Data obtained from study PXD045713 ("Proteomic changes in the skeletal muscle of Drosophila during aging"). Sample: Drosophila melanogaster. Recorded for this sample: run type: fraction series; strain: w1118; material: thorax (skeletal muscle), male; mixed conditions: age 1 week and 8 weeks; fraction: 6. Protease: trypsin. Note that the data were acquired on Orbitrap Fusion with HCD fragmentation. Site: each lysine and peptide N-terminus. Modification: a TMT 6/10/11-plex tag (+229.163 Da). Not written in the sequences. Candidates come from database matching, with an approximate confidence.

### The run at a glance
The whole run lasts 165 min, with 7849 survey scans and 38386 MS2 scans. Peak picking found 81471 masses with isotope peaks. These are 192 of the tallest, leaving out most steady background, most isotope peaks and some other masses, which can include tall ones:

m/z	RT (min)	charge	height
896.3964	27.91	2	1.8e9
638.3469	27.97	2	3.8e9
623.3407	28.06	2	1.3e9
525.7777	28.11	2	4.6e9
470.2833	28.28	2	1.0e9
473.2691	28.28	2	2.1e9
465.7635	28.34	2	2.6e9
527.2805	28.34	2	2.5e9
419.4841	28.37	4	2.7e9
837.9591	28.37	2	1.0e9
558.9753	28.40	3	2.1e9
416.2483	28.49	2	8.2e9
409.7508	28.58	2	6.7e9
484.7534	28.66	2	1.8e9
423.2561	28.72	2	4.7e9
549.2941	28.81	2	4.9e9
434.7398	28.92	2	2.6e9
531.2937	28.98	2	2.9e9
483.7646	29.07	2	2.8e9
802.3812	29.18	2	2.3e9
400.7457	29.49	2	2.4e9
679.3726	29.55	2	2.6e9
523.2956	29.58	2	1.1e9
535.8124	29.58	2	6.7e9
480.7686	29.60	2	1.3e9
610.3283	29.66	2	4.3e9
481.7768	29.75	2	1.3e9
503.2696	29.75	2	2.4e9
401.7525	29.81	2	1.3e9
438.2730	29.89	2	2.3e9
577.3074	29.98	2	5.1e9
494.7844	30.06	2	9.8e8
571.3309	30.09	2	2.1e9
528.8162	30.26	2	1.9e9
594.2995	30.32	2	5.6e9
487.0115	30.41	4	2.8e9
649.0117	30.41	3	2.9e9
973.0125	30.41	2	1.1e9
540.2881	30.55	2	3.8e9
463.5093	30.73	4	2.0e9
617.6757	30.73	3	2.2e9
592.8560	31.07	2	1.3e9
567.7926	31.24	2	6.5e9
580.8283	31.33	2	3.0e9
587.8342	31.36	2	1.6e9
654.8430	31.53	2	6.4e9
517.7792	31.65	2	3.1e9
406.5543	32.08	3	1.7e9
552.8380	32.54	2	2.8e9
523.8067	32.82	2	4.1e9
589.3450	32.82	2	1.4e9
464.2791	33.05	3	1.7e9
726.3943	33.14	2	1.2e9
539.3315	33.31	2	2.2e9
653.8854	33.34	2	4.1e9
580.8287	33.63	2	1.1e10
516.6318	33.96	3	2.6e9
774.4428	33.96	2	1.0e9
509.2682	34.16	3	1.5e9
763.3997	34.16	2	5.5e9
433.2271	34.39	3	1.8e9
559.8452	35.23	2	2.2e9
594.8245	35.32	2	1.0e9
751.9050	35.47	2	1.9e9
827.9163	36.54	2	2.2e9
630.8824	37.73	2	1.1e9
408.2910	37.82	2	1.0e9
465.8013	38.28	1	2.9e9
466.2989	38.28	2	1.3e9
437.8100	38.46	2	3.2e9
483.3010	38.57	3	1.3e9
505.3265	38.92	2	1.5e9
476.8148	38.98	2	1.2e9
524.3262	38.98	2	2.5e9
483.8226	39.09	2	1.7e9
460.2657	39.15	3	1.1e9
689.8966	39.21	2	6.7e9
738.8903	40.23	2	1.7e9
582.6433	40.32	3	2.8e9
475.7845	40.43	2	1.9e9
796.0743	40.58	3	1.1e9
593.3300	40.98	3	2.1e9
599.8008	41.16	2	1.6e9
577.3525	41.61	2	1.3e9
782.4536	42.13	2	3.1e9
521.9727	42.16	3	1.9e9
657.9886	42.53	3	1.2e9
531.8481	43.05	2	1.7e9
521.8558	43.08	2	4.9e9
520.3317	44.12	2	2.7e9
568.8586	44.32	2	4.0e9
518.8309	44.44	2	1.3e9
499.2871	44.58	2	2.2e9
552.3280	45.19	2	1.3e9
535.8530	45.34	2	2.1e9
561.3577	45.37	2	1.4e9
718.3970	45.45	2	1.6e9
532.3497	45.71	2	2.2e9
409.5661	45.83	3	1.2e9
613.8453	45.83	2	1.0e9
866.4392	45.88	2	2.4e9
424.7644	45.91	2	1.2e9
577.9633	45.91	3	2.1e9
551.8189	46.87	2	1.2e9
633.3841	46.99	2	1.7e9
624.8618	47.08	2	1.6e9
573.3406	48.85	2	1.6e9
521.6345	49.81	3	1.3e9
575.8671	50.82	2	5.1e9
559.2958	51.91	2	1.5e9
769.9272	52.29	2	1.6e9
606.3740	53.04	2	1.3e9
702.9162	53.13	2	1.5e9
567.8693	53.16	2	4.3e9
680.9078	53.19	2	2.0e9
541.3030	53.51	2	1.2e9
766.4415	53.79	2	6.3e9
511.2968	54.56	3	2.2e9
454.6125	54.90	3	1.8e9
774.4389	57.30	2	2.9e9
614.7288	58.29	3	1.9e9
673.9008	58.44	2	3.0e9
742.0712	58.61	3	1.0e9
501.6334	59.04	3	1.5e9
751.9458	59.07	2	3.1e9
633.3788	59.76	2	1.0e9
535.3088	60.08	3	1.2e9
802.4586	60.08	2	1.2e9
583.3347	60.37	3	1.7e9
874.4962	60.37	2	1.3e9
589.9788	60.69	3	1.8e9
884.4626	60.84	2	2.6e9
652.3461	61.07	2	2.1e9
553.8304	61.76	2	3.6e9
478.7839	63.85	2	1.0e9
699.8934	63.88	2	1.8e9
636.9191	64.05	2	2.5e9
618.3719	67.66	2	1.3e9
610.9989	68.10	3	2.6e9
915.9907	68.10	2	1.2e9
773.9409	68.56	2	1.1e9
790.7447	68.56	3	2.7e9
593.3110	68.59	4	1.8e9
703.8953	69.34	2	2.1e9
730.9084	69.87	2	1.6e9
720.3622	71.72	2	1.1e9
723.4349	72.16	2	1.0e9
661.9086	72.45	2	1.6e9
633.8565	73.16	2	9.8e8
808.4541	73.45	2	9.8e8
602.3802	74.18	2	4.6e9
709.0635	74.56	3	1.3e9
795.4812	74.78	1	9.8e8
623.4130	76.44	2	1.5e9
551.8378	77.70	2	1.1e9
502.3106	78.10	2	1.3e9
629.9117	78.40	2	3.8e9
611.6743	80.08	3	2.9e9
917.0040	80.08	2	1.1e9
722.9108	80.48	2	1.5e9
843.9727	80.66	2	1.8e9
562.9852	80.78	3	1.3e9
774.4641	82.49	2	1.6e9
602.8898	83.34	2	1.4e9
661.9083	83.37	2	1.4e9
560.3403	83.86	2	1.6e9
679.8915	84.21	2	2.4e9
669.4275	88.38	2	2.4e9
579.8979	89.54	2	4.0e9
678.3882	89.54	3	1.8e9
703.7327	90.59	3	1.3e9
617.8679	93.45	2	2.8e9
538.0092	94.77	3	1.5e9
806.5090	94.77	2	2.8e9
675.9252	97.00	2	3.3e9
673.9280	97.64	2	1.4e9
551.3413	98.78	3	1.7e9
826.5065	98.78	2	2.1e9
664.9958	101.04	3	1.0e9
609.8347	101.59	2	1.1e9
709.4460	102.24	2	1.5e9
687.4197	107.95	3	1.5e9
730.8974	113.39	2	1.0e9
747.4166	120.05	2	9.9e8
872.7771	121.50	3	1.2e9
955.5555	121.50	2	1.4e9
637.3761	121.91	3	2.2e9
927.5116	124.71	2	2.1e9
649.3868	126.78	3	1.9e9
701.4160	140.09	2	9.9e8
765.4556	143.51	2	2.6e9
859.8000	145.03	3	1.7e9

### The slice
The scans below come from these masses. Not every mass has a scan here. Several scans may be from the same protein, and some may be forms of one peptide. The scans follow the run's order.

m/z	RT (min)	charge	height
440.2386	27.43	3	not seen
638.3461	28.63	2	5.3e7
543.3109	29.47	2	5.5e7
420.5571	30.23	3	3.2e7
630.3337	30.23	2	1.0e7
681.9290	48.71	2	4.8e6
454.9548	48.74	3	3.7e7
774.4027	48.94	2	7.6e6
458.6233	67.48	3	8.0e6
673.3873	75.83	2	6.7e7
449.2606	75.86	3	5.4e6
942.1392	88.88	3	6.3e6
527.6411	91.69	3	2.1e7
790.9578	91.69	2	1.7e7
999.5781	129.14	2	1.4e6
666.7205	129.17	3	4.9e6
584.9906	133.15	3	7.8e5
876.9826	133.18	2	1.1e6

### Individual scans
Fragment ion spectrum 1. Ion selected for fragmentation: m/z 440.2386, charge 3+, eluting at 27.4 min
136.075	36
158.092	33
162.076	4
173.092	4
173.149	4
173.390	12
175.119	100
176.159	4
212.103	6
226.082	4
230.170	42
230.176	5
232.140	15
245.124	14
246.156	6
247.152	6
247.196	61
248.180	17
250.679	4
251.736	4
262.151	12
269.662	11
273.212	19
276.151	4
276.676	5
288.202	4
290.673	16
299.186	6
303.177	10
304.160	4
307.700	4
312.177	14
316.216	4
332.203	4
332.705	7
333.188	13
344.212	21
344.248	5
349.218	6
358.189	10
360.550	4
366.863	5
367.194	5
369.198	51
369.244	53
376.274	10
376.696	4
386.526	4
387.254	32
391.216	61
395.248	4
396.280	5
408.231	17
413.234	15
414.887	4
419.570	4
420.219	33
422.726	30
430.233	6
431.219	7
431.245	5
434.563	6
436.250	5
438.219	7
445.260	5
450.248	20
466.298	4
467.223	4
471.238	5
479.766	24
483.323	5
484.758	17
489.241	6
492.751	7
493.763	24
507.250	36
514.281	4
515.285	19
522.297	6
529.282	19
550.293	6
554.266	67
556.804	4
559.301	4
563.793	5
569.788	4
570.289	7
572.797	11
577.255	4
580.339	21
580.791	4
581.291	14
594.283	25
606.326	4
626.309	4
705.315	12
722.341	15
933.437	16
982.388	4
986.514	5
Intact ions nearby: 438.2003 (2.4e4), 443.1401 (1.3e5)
Putative peptide: RPNQSSSASR
ID confidence: 0.99
Protein: 3',5'-cyclic-AMP phosphodiesterase, isoform F (dnc, Q8IRU4)
Labelled peaks: y1-NH3 158.092; y1 175.119; cleaved tag 230.170; y2-NH3 245.124; y2 262.151; b3-NH3^2 290.673; b3^2 299.186; y3 333.188; y4 420.219; precursor-NH3^3 434.563; b6^2 450.248; b2-NH3 466.298; y9^2 467.223; b2 483.323; b7-H2O^2 484.758; y5-H2O 489.241; b7^2 493.763; y5 507.250; b8^2 529.282; b9-H2O^2 563.793; b9^2 572.797; y6-NH3 577.255; b3-NH3 580.339; y6 594.283; y7-NH3 705.315; y7 722.341; y9 933.437; b7 986.514

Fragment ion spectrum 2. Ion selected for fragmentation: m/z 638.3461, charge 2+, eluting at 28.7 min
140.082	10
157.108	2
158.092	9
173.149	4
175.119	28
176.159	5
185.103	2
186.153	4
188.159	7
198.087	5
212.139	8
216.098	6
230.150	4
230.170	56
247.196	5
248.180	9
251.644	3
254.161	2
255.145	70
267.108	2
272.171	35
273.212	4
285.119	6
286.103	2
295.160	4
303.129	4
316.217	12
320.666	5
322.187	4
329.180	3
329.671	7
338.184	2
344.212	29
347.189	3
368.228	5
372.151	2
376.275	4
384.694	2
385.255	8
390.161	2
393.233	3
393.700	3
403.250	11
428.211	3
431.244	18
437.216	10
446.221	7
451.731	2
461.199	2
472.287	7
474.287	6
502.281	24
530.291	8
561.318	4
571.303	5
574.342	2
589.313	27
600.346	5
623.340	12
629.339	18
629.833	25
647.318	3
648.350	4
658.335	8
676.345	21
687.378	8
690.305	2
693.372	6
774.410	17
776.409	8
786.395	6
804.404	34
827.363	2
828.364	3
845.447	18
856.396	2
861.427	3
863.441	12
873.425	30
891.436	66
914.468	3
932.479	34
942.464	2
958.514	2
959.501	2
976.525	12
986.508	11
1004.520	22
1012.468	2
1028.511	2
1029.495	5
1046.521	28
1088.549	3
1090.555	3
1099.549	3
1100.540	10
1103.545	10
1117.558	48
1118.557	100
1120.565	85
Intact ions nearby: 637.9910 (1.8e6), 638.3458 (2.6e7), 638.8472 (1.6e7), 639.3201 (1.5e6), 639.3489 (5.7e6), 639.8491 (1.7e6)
Putative peptide: NSASSQSLPR
ID confidence: 0.99
Protein: 3',5'-cyclic-AMP phosphodiesterase, isoform F (dnc, Q8IRU4)
Labelled peaks: y1-H2O 157.108; y1-NH3 158.092; y1 175.119; SQ-H2O internal 198.087; SQ internal 216.098; cleaved tag 230.170; y2-H2O 254.161; y2-NH3 255.145; y2 272.171; SSQ-H2O internal 285.119; SSQ internal 303.129; a1 316.217; QSL internal 329.180; b1 344.212; y3-NH3 368.228; y3 385.255; SSQS internal 390.161; a2 403.250; b2 431.244; y4 472.287; a3 474.287; b3 502.281; a4 561.318; b4-H2O 571.303; b4 589.313; y5 600.346; precursor-H2O^2 629.339; precursor-NH3^2 629.833; a5 648.350; b5-H2O 658.335; b5 676.345; y6 687.378; y7 774.410; a6 776.409; b6-H2O 786.395; b6 804.404; y8 845.447; a7 863.441; b7-H2O 873.425; b7 891.436; y9-H2O 914.468; y9 932.479; a8 976.525; b8-H2O 986.508; b8 1004.520

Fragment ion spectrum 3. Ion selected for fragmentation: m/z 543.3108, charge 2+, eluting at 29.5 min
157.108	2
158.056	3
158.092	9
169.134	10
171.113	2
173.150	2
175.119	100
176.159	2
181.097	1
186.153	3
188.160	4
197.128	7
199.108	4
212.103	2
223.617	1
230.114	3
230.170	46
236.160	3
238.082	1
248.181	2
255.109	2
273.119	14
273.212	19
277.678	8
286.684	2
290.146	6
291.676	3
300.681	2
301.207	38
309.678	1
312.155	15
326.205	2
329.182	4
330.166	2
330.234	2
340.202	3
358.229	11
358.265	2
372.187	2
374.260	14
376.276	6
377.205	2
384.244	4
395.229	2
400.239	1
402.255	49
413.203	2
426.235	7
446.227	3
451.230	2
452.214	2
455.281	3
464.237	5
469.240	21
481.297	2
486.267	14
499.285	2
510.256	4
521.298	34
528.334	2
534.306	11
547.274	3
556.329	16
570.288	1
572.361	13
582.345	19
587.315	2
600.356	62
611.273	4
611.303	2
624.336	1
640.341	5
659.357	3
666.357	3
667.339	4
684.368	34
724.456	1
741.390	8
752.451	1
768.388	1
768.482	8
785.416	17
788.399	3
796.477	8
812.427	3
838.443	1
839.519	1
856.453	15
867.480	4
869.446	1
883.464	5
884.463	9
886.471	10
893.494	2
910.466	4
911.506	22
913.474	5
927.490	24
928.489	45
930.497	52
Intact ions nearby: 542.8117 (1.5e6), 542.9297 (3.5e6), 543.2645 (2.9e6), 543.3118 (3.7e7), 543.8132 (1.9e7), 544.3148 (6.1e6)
Putative peptide: ATPTPVDR
ID confidence: 0.99
Protein: Myomesin and myosin binding protein (MnM, Q9VZT8)
Labelled peaks: y1-H2O 157.108; y1-NH3 158.092; PV-CO internal 169.134; TP-CO internal 171.113; y1 175.119; TP-H2O internal 181.097; PV internal 197.128; TP internal 199.108; cleaved tag 230.170; y2-NH3 273.119; a1 273.212; y2 290.146; b1 301.207; PVD internal 312.155; y3-NH3 372.187; a2 374.260; b2-H2O 384.244; PTPV internal 395.229; b2 402.255; TPVD internal 413.203; y4-NH3 469.240; b3-H2O 481.297; y4 486.267; PTPVD internal 510.256; precursor-H2O^2 534.306; y5-NH3 570.288; a4 572.361; b4-H2O 582.345; y5 587.315; b4 600.356; y6-H2O 666.357; y6-NH3 667.339; y6 684.368; y7-NH3 768.388; a6 768.482; y7 785.416; b6 796.477; b7-H2O 893.494; b7 911.506

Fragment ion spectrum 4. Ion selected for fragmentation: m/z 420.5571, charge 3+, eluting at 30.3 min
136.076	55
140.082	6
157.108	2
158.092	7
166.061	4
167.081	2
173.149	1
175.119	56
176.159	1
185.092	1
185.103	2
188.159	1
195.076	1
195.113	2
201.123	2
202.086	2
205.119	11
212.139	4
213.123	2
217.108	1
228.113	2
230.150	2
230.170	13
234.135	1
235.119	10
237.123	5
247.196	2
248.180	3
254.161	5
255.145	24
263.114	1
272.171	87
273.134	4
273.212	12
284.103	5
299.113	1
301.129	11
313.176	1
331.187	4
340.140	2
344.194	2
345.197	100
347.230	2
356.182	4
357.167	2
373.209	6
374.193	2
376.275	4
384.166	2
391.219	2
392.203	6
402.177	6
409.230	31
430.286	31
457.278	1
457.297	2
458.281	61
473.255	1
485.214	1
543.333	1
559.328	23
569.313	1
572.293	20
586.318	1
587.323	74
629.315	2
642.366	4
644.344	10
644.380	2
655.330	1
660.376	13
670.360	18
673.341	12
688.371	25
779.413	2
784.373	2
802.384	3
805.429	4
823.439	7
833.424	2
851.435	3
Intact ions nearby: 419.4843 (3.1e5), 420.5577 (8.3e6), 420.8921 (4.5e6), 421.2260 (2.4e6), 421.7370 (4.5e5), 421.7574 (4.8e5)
Putative peptide: DLETYHPR
ID confidence: 0.99
Protein: Myomesin and myosin binding protein (MnM, Q9VZT8)
Labelled peaks: Imm-Y 136.076; y1-H2O 157.108; y1-NH3 158.092; y1 175.119; y3^2 205.119; cleaved tag 230.170; HP internal 235.119; y2-H2O 254.161; y2-NH3 255.145; y2 272.171; YH-CO internal 273.134; YH internal 301.129; b1 345.197; TYH-H2O internal 384.166; y3-H2O 391.219; y3-NH3 392.203; TYH internal 402.177; y3 409.230; a2 430.286; b2 458.281; a3 559.328; b3-H2O 569.313; y4 572.293; b3 587.323; y5-H2O 655.330; a4 660.376; b4-H2O 670.360; y5 673.341; b4 688.371; y6-H2O 784.373; y6 802.384; a5 823.439; b5-H2O 833.424; b5 851.435

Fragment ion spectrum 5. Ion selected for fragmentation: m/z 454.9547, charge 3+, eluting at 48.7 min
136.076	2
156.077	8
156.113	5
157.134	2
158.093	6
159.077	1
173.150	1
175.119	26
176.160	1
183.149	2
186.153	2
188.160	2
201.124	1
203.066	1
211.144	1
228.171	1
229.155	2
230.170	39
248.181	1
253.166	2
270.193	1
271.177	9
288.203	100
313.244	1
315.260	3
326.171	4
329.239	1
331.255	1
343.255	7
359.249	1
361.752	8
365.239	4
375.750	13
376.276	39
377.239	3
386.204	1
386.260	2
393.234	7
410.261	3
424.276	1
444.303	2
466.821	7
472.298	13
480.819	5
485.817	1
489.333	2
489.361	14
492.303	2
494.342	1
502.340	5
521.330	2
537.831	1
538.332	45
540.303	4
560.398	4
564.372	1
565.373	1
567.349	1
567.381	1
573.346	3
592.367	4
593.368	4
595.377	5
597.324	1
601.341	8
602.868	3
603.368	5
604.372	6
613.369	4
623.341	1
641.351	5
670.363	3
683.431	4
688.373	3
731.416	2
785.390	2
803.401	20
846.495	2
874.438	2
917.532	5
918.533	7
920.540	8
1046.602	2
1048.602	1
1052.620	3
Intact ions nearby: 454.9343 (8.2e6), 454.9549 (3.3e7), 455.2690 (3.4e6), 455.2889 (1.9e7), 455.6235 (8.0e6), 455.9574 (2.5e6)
Putative peptide: YKPLDLR
ID confidence: 0.99
Protein: Large ribosomal subunit protein uL29 (RpL35-RA, C6SV02)
Labelled peaks: Imm-Y 136.076; y1-NH3 158.093; y1 175.119; PL-CO internal 183.149; PL internal 211.144; cleaved tag 230.170; y2-H2O 270.193; y2-NH3 271.177; y2 288.203; PLD internal 326.171; a1 365.239; b2^2 375.750; y3-NH3 386.204; b1 393.234; b3^2 424.276; b4^2 480.819; y6^2 485.817; b5^2 538.332; y5 613.369; KPLD internal 683.431

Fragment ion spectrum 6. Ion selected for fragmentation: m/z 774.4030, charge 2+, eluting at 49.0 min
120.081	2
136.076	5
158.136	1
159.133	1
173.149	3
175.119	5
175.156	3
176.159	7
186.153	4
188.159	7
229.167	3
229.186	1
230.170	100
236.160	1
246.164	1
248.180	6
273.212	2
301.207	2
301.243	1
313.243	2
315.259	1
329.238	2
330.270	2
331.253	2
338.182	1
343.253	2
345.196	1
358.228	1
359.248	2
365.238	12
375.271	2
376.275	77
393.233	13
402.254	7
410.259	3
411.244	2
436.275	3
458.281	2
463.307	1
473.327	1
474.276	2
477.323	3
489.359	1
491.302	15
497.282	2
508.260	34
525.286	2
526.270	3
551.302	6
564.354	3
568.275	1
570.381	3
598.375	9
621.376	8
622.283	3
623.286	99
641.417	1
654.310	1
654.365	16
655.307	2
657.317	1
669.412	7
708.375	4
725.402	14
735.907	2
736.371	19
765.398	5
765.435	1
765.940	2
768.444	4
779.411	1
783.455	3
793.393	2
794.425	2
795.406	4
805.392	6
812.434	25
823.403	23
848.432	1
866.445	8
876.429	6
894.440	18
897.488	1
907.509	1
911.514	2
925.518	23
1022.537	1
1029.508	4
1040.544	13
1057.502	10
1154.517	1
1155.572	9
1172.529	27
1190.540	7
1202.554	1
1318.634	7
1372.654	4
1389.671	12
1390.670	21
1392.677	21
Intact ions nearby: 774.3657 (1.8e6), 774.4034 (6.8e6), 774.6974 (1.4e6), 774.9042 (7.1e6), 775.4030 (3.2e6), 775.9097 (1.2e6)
Putative peptide: YDDISAYDK
ID confidence: 0.99
Protein: RE02581p (Nrd1, Q5U158)
Labelled peaks: Imm-Y 136.076; cleaved tag 230.170; y1-NH3 359.248; a1 365.238; y1 376.275; b1 393.233; y2-NH3 474.276; y2 491.302; b2 508.260; b3 623.286; y3 654.365; y4-NH3 708.375; y4 725.402; b4 736.371; precursor-H2O^2 765.398; y5-H2O 794.425; y5-NH3 795.406; b5-H2O 805.392; y5 812.434; b5 823.403; a6 866.445; b6-H2O 876.429; b6 894.440; y6-H2O 907.509; y6 925.518; y7-H2O 1022.537; a7 1029.508; y7 1040.544; b7 1057.502; b8-H2O 1154.517; y8 1155.572; b8 1172.529

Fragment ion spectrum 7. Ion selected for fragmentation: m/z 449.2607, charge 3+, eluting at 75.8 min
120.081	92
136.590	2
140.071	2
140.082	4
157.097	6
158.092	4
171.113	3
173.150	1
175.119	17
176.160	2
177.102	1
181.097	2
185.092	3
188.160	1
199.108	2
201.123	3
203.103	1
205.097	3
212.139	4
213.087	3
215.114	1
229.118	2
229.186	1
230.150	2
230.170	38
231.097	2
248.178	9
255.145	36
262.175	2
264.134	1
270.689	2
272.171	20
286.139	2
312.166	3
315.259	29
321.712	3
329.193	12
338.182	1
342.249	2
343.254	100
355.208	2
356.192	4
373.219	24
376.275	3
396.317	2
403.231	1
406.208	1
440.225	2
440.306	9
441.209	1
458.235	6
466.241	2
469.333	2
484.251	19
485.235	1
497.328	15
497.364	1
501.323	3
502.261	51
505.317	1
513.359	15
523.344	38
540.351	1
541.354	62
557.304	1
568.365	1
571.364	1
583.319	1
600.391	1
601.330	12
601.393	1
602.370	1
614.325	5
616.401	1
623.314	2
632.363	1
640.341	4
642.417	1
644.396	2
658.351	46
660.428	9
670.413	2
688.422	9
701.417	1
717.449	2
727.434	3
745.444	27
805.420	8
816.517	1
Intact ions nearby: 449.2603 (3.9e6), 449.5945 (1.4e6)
Putative peptide: LPTFGVETPR
ID confidence: 0.99
Protein: 3',5'-cyclic-AMP phosphodiesterase, isoform F (dnc, Q8IRU4)
Labelled peaks: Imm-F 120.081; y2^2 136.590; GV internal 157.097; y1-NH3 158.092; PT-CO internal 171.113; y1 175.119; FG-CO internal 177.102; PT-H2O internal 181.097; PT internal 199.108; VE-CO internal 201.123; ET-CO internal 203.103; FG internal 205.097; ET-H2O internal 213.087; VE internal 229.118; cleaved tag 230.170; ET internal 231.097; y2-NH3 255.145; y2 272.171; GVE internal 286.139; a1 315.259; b1 343.254; y3-H2O 355.208; y3-NH3 356.192; y3 373.219; b2 440.306; y4-H2O 484.251; y4-NH3 485.235; y4 502.261; a3 513.359; b3-H2O 523.344; b3 541.354; y5-H2O 583.319; y5 601.330; y6-H2O 640.341; y6 658.351; a4 660.428; b4-H2O 670.413; b4 688.422; a5 717.449; b5-H2O 727.434; b5 745.444; y7 805.420

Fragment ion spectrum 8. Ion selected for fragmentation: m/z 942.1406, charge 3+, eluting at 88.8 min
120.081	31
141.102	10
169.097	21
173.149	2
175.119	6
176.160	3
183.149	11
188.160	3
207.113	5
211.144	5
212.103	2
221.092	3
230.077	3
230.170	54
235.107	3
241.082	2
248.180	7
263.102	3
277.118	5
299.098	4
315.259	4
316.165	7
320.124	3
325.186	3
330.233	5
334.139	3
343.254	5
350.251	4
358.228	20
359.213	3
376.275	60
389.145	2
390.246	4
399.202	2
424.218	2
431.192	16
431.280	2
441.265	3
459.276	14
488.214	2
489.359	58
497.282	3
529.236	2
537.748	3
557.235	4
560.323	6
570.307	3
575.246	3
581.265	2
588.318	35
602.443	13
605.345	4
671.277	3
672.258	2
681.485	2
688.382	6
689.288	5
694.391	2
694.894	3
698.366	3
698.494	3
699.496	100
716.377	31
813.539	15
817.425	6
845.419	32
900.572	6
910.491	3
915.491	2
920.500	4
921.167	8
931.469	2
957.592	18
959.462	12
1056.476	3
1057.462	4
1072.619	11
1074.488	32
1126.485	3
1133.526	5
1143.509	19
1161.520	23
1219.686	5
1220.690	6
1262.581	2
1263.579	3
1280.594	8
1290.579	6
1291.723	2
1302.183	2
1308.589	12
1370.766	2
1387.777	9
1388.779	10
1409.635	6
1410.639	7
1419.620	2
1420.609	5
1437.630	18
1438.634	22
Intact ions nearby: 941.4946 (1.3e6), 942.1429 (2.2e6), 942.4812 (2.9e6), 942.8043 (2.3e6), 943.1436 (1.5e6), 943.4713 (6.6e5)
Putative peptide: QTEQENDSFEPAFDGSNPILK
ID confidence: 0.99
Protein: Fiery mountain, isoform D (fmt, M9PEH8)
Labelled peaks: Imm-F 120.081; PA-CO internal 141.102; PA internal 169.097; PI-CO internal 183.149; SF-CO internal 207.113; PI internal 211.144; NP internal 212.103; ND internal 230.077; cleaved tag 230.170; SF internal 235.107; FD internal 263.102; FE internal 277.118; PAF internal 316.165; FDG internal 320.124; NPI internal 325.186; a1 330.233; AFD internal 334.139; y4^2 350.251; b1 358.228; y1 376.275; PAFD internal 431.192; a2 431.280; b2-H2O 441.265; b2 459.276; PAFDG internal 488.214; y2 489.359; a3 560.323; b3-H2O 570.307; PAFDGS internal 575.246; b3 588.318; y3 602.443; y4-H2O 681.485; a4 688.382; y11^2 694.391; y11^2+i 694.894; b4-H2O 698.366; y4 699.496; b4 716.377; y5 813.539; a5 817.425; b5 845.419; y6 900.572; a6 931.469; y7 957.592; b6 959.462; b7-H2O 1056.476; b7-NH3 1057.462; y8 1072.619; b7 1074.488; a8 1133.526; b8-H2O 1143.509; b8 1161.520; y9 1219.686; y9+i 1220.690; a9 1280.594; b9-H2O 1290.579; b9 1308.589; y11 1387.777; y11+i 1388.779; a10 1409.635; a10+i 1410.639; b10-H2O 1419.620; b10-NH3 1420.609; b10 1437.630; b10+i 1438.634

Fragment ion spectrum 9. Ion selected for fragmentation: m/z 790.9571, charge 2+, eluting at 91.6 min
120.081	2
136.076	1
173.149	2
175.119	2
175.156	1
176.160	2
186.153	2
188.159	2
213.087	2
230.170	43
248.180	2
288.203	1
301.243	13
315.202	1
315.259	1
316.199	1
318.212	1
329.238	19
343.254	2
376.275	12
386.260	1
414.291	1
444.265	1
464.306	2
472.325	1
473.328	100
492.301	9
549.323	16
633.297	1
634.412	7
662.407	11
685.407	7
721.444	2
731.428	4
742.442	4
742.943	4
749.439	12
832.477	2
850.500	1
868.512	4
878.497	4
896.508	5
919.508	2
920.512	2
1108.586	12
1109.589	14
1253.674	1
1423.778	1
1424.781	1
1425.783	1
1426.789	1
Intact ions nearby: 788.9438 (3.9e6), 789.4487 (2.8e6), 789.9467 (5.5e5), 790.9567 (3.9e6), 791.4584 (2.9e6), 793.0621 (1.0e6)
Putative peptide: VYGISFPDPK
ID confidence: 0.99
Protein: threonine--tRNA ligase (ThrRS, Q8MRL7)
Labelled peaks: Imm-F 120.081; Imm-Y 136.076; PD internal 213.087; cleaved tag 230.170; a1 301.243; b1 329.238; y1 376.275; a2 464.306; y2 473.328; b2 492.301; b3 549.323; a4 634.412; b4 662.407; y4 685.407; a5 721.444; b5-H2O 731.428; b5 749.439; y5 832.477; a6 868.512; b6-H2O 878.497; b6 896.508; y6 919.508; y6+i 920.512; b8 1108.586; b8+i 1109.589

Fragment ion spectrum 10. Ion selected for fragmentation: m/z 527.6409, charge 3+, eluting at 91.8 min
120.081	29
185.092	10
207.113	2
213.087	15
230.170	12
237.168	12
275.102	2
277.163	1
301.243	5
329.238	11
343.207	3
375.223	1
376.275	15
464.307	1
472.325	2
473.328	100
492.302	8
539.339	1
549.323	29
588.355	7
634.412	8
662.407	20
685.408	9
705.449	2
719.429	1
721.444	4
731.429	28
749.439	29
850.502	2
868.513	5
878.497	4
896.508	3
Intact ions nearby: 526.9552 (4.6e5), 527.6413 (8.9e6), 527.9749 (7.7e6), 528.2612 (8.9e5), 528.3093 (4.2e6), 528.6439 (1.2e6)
Same neutral mass as scan 9, at another charge and at about the same time. Recurring here: scan 9's b2, b3, b4, b5, b6, y1, y2 and y4.
Putative peptide: VYGISFPDPK
ID confidence: 0.99
Protein: threonine--tRNA ligase (ThrRS, Q8MRL7)
Labelled peaks: Imm-F 120.081; PD-CO internal 185.092; PD internal 213.087; cleaved tag 230.170; y2^2 237.168; a1 301.243; b1 329.238; y4^2 343.207; y1 376.275; a2 464.307; y2 473.328; b2 492.302; b3 549.323; y3 588.355; a4 634.412; b4 662.407; y4 685.408; a5 721.444; b5-H2O 731.429; b5 749.439; a6 868.513; b6-H2O 878.497; b6 896.508

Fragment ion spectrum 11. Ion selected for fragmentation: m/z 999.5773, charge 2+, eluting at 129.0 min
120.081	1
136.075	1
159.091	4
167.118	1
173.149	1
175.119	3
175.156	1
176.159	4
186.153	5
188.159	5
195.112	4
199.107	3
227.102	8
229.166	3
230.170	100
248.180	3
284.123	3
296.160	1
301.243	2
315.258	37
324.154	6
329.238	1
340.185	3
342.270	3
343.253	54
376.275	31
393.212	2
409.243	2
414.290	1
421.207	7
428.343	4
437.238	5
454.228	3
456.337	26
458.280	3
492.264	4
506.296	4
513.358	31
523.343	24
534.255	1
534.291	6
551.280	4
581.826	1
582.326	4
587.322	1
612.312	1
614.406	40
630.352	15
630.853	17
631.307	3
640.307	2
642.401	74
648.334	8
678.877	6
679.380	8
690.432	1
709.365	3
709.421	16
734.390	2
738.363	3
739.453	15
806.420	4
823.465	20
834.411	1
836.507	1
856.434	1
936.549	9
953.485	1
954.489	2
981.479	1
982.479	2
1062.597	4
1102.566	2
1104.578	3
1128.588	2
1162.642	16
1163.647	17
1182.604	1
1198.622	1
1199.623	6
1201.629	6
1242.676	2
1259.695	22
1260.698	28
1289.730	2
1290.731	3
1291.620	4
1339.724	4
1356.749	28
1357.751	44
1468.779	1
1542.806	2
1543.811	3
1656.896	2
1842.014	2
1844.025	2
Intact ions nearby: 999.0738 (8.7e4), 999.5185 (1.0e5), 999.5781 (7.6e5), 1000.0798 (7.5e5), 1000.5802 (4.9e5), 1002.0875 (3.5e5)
Putative peptide: ILGEPPPEINWFK
ID confidence: 0.99
Protein: Myomesin and myosin binding protein (MnM, Q9VZT8)
Labelled peaks: Imm-F 120.081; Imm-W 159.091; PP-CO internal 167.118; PP internal 195.112; EP-CO internal 199.107; EP internal 227.102; cleaved tag 230.170; GEP internal 284.123; a1 315.258; EPP internal 324.154; PEI internal 340.185; b1 343.253; y1 376.275; EPPP internal 421.207; a2 428.343; PPEI internal 437.238; PEIN internal 454.228; b2 456.337; b3 513.358; y2 523.343; PPPEI internal 534.291; PPEIN internal 551.280; y7^2 581.826; a4 614.406; y8^2 630.352; y8^2+i 630.853; PEINW internal 640.307; b4 642.401; PPPEIN internal 648.334; y9^2 678.877; y9^2+i 679.380; y3 709.421; y10-H2O^2 734.390; b5 739.453; y4 823.465; b6 836.507; y5 936.549; b8 1062.597; y7 1162.642; y7+i 1163.647; y8-NH3 1242.676; y8 1259.695; y8+i 1260.698; b10 1289.730; b10+i 1290.731; y9-NH3 1339.724; y9 1356.749; y9+i 1357.751; y11 1542.806; y11+i 1543.811

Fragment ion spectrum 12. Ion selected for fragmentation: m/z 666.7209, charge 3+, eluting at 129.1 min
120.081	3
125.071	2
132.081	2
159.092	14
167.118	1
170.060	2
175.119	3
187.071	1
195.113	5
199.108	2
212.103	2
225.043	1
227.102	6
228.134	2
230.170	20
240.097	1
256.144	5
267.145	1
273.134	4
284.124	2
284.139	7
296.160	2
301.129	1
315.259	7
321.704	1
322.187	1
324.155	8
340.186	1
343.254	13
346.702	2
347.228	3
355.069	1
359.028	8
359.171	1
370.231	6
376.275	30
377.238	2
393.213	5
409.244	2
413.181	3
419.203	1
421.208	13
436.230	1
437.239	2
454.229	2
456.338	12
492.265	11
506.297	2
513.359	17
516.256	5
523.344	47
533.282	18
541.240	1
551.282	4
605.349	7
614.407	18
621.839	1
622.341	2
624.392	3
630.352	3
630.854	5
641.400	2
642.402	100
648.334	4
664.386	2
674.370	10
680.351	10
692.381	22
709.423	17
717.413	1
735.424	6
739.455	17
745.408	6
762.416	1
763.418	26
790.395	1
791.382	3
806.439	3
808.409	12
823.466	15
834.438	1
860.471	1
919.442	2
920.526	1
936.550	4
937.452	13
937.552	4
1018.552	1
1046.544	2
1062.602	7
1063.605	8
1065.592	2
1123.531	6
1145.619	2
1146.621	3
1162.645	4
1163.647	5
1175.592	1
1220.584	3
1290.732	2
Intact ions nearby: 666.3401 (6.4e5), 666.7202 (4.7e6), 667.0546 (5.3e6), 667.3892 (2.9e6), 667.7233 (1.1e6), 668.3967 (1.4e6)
Same neutral mass as scan 11, at another charge and at about the same time. Recurring here: scan 11's b8, y1, y2, y3, y4, y5, y7 and y8^2.
Putative peptide: ILGEPPPEINWFK
ID confidence: 0.99
Protein: Myomesin and myosin binding protein (MnM, Q9VZT8)
Labelled peaks: Imm-F 120.081; Imm-W 159.092; PP-CO internal 167.118; GE internal 187.071; PP internal 195.113; EP-CO internal 199.108; EP internal 227.102; IN internal 228.134; cleaved tag 230.170; NW-CO internal 273.134; GEP internal 284.124; NW internal 301.129; a1 315.259; EPP internal 324.155; PEI internal 340.186; b1 343.254; y3-NH3^2 346.702; y1 376.275; EPPP internal 421.208; PPEI internal 437.239; PEIN internal 454.229; b2 456.338; b3 513.359; y2 523.344; PPEIN internal 551.282; a4 614.407; y8-NH3^2 621.839; y8-NH3^2+i 622.341; b4-H2O 624.392; y8^2 630.352; b4 642.402; PPPEIN internal 648.334; y3 709.423; b5 739.455; y4-NH3 806.439; y4 823.466; y5 936.550; y5+i 937.552; b8 1062.602; b8+i 1063.605; y6 1065.592; y7-NH3 1145.619; y7-NH3+i 1146.621; y7 1162.645; y7+i 1163.647

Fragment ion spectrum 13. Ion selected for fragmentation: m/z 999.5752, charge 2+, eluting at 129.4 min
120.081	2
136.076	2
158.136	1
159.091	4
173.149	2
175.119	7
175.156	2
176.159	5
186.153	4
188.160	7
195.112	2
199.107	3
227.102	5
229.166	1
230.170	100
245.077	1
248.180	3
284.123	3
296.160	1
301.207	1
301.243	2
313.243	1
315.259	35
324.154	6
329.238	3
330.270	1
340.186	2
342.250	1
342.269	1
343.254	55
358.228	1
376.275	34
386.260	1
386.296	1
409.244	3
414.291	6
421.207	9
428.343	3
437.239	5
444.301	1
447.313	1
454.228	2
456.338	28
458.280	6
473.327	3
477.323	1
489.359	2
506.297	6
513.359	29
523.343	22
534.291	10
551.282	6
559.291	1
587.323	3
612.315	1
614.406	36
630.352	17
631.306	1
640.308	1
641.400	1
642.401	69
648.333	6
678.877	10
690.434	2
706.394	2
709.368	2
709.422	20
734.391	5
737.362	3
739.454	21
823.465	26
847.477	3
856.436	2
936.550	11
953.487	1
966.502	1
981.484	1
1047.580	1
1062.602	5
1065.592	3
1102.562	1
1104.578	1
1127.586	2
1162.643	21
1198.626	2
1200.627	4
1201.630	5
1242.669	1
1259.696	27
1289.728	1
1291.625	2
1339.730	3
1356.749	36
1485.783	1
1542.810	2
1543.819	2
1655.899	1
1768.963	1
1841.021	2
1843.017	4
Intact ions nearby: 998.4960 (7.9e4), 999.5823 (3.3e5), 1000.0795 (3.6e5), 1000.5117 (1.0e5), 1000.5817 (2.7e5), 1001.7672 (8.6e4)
Same precursor as scan 11 and at about the same time. The peaks in common include that scan's y4, y5, y7, y8, y8^2, y9, y9^2 and y11.
Putative peptide: ILGEPPPEINWFK
ID confidence: 0.99
Protein: Myomesin and myosin binding protein (MnM, Q9VZT8)
Labelled peaks: Imm-F 120.081; Imm-W 159.091; PP internal 195.112; EP-CO internal 199.107; EP internal 227.102; cleaved tag 230.170; GEP internal 284.123; a1 315.259; EPP internal 324.154; PEI internal 340.186; b1 343.254; y1 376.275; EPPP internal 421.207; a2 428.343; PPEI internal 437.239; PEIN internal 454.228; b2 456.338; b3 513.359; y2 523.343; PPPEI internal 534.291; PPEIN internal 551.282; a4 614.406; y8^2 630.352; PEINW internal 640.308; b4 642.401; PPPEIN internal 648.333; y9^2 678.877; y3 709.422; y10-H2O^2 734.391; PPEINW internal 737.362; b5 739.454; y4 823.465; y5 936.550; y6-H2O 1047.580; b8 1062.602; y6 1065.592; y7 1162.643; y8-NH3 1242.669; y8 1259.696; b10 1289.728; y9-NH3 1339.730; y9 1356.749; y10 1485.783; y11 1542.810; y11+i 1543.819; y12 1655.899

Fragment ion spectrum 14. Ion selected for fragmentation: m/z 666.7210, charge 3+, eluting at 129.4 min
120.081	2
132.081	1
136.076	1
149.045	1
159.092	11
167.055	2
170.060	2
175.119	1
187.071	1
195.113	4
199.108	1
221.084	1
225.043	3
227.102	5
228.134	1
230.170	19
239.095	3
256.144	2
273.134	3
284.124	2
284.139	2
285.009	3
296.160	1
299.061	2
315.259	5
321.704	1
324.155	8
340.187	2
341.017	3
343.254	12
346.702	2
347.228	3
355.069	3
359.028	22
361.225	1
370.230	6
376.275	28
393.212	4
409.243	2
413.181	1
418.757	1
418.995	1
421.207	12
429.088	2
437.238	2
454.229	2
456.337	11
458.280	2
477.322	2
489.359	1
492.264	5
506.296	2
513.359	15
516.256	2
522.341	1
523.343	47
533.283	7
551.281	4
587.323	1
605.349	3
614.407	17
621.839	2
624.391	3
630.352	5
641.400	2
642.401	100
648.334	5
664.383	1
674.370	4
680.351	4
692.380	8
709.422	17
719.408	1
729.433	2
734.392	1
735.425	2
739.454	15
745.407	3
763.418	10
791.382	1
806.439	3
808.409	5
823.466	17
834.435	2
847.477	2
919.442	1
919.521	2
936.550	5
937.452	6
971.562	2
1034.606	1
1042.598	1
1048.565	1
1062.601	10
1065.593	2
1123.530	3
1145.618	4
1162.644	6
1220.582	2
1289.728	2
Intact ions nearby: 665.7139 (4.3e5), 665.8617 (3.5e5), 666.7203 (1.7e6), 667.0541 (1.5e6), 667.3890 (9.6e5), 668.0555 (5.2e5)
Same precursor as scan 12 and at about the same time. Shared peaks include scan 12's y1, y2, y3, y4, y5, y6, y7 and y8^2.
Putative peptide: ILGEPPPEINWFK
ID confidence: 0.99
Protein: Myomesin and myosin binding protein (MnM, Q9VZT8)
Labelled peaks: Imm-F 120.081; Imm-W 159.092; GE internal 187.071; PP internal 195.113; EP-CO internal 199.108; EP internal 227.102; IN internal 228.134; cleaved tag 230.170; GEP internal 284.124; a1 315.259; EPP internal 324.155; PEI internal 340.187; b1 343.254; y3-NH3^2 346.702; y1 376.275; EPPP internal 421.207; PPEI internal 437.238; PEIN internal 454.229; b2 456.337; b3 513.359; y2 523.343; PPEIN internal 551.281; a4 614.407; y8-NH3^2 621.839; b4-H2O 624.391; y8^2 630.352; b4 642.401; PPPEIN internal 648.334; y3 709.422; y10-H2O^2 734.392; b5 739.454; y4-NH3 806.439; y4 823.466; y5-NH3 919.521; y5 936.550; a8 1034.606; y6-NH3 1048.565; b8 1062.601; y6 1065.593; y7-NH3 1145.618; y7 1162.644; b10 1289.728

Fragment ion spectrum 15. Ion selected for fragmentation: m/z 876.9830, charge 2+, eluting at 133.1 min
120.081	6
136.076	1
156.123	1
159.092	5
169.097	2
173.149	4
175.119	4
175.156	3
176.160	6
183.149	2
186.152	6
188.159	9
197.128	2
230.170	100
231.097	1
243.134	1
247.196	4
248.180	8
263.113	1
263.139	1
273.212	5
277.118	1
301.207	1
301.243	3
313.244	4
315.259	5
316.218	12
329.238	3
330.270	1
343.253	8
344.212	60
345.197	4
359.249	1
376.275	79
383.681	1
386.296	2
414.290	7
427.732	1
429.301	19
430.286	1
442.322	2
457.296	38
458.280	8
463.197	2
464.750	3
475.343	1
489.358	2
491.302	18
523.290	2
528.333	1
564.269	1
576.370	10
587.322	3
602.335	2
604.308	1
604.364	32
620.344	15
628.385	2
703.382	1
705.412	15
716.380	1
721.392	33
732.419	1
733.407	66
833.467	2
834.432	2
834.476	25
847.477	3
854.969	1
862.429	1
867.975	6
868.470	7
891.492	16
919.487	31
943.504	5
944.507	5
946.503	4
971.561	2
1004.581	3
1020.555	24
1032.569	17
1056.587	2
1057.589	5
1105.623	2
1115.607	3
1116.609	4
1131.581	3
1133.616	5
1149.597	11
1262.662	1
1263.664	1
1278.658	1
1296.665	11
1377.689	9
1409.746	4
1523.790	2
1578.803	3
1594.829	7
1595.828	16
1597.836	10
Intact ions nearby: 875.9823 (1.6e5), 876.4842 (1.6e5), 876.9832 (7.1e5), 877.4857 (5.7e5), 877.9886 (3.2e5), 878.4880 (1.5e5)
Putative peptide: NLFEWLTEDK
ID confidence: 0.99
Protein: Fiery mountain, isoform D (fmt, M9PEH8)
Labelled peaks: Imm-F 120.081; Imm-W 159.092; cleaved tag 230.170; TE internal 231.097; FE internal 277.118; a1 316.218; b1 344.212; y1-NH3 359.249; y1 376.275; a2 429.301; b2 457.296; FEW internal 463.197; y2 491.302; a3 576.370; y3-H2O 602.335; b3 604.364; y3 620.344; y4-H2O 703.382; a4 705.412; b4-NH3 716.380; y4 721.392; b4 733.407; y5 834.476; precursor-H2O^2 867.975; precursor-NH3^2 868.470; a5 891.492; b5 919.487; a6 1004.581; y6 1020.555; b6 1032.569; a7 1105.623; b7-H2O 1115.607; b7-H2O+i 1116.609; y7-H2O 1131.581; b7 1133.616; y7 1149.597; b8 1262.662; b8+i 1263.664; y8-H2O 1278.658; y8 1296.665; b9 1377.689; y9 1409.746

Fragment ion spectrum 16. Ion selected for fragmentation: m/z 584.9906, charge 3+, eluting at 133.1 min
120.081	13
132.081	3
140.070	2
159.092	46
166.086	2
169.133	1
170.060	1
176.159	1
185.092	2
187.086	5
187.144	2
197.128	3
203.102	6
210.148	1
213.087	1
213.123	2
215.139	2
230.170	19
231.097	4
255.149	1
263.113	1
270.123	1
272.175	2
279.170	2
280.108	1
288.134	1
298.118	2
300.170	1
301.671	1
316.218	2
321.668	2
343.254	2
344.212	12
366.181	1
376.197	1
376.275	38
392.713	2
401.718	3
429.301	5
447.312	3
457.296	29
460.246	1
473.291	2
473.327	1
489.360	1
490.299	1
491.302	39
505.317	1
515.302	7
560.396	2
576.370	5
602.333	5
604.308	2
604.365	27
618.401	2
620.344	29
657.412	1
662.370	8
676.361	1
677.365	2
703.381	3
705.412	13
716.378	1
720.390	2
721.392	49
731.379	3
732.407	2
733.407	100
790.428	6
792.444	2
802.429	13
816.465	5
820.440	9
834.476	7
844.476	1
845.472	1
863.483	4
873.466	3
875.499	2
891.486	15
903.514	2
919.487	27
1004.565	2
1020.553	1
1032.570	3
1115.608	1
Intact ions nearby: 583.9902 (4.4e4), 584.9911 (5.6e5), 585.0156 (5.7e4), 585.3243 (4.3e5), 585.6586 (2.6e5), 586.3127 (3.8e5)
Same neutral mass as scan 15, in a different charge state and at about the same time. Shared peaks include that scan's b5, b6, y1, y2, y3, y4, y5 and y6.
Putative peptide: NLFEWLTEDK
ID confidence: 0.99
Protein: Fiery mountain, isoform D (fmt, M9PEH8)
Labelled peaks: Imm-F 120.081; Imm-W 159.092; LT-CO internal 187.144; LT-H2O internal 197.128; TE-CO internal 203.102; TE-H2O internal 213.087; LT internal 215.139; cleaved tag 230.170; TE internal 231.097; WL-CO internal 272.175; WL internal 300.170; y3-H2O^2 301.671; a1 316.218; b1 344.212; y1 376.275; a2 429.301; b2 457.296; y2-H2O 473.291; y2 491.302; a3 576.370; y3-H2O 602.333; b3 604.365; y3 620.344; y4-H2O 703.381; a4 705.412; b4-NH3 716.378; y4 721.392; b4 733.407; y5-H2O 816.465; y5 834.476; a5 891.486; b5 919.487; y6 1020.553; b6 1032.570; b7-H2O 1115.608

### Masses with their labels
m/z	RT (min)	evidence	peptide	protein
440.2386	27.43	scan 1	RPNQSSSASR	dnc
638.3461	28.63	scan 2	NSASSQSLPR	dnc
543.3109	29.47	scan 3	ATPTPVDR	MnM
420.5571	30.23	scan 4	DLETYHPR	MnM
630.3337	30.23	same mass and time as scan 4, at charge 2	DLETYHPR	MnM
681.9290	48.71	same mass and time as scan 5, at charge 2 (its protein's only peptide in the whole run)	YKPLDLR	RpL35-RA (rests on one peptide)
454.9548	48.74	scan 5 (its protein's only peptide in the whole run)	YKPLDLR	RpL35-RA (rests on one peptide)
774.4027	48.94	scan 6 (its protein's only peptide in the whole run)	YDDISAYDK	Nrd1 (rests on one peptide)
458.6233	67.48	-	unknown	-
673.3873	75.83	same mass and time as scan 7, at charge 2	LPTFGVETPR	dnc
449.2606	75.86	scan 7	LPTFGVETPR	dnc
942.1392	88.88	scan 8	QTEQENDSFEPAFDGSNPILK	fmt
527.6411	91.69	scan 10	VYGISFPDPK	ThrRS
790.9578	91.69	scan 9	VYGISFPDPK	ThrRS
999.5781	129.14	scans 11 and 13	ILGEPPPEINWFK	MnM
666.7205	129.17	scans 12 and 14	ILGEPPPEINWFK	MnM
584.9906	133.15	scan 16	NLFEWLTEDK	fmt
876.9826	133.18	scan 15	NLFEWLTEDK	fmt

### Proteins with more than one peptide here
- Scans 1, 2 and 7: 3 peptides of 3',5'-cyclic-AMP phosphodiesterase, isoform F (dnc, Q8IRU4). These scans cover residues 5-14, 87-96 and 243-252 of its 662 residues.
- Scans 3, 4, 11, 12, 13 and 14: 3 peptides of Myomesin and myosin binding protein (MnM, Q9VZT8). These scans cover residues 83-90, 161-173 and 993-1000 of its 1443 residues.
- Scans 8, 15 and 16: 2 peptides of Fiery mountain, isoform D (fmt, M9PEH8). These scans cover residues 192-201 and 238-258 of its 996 residues.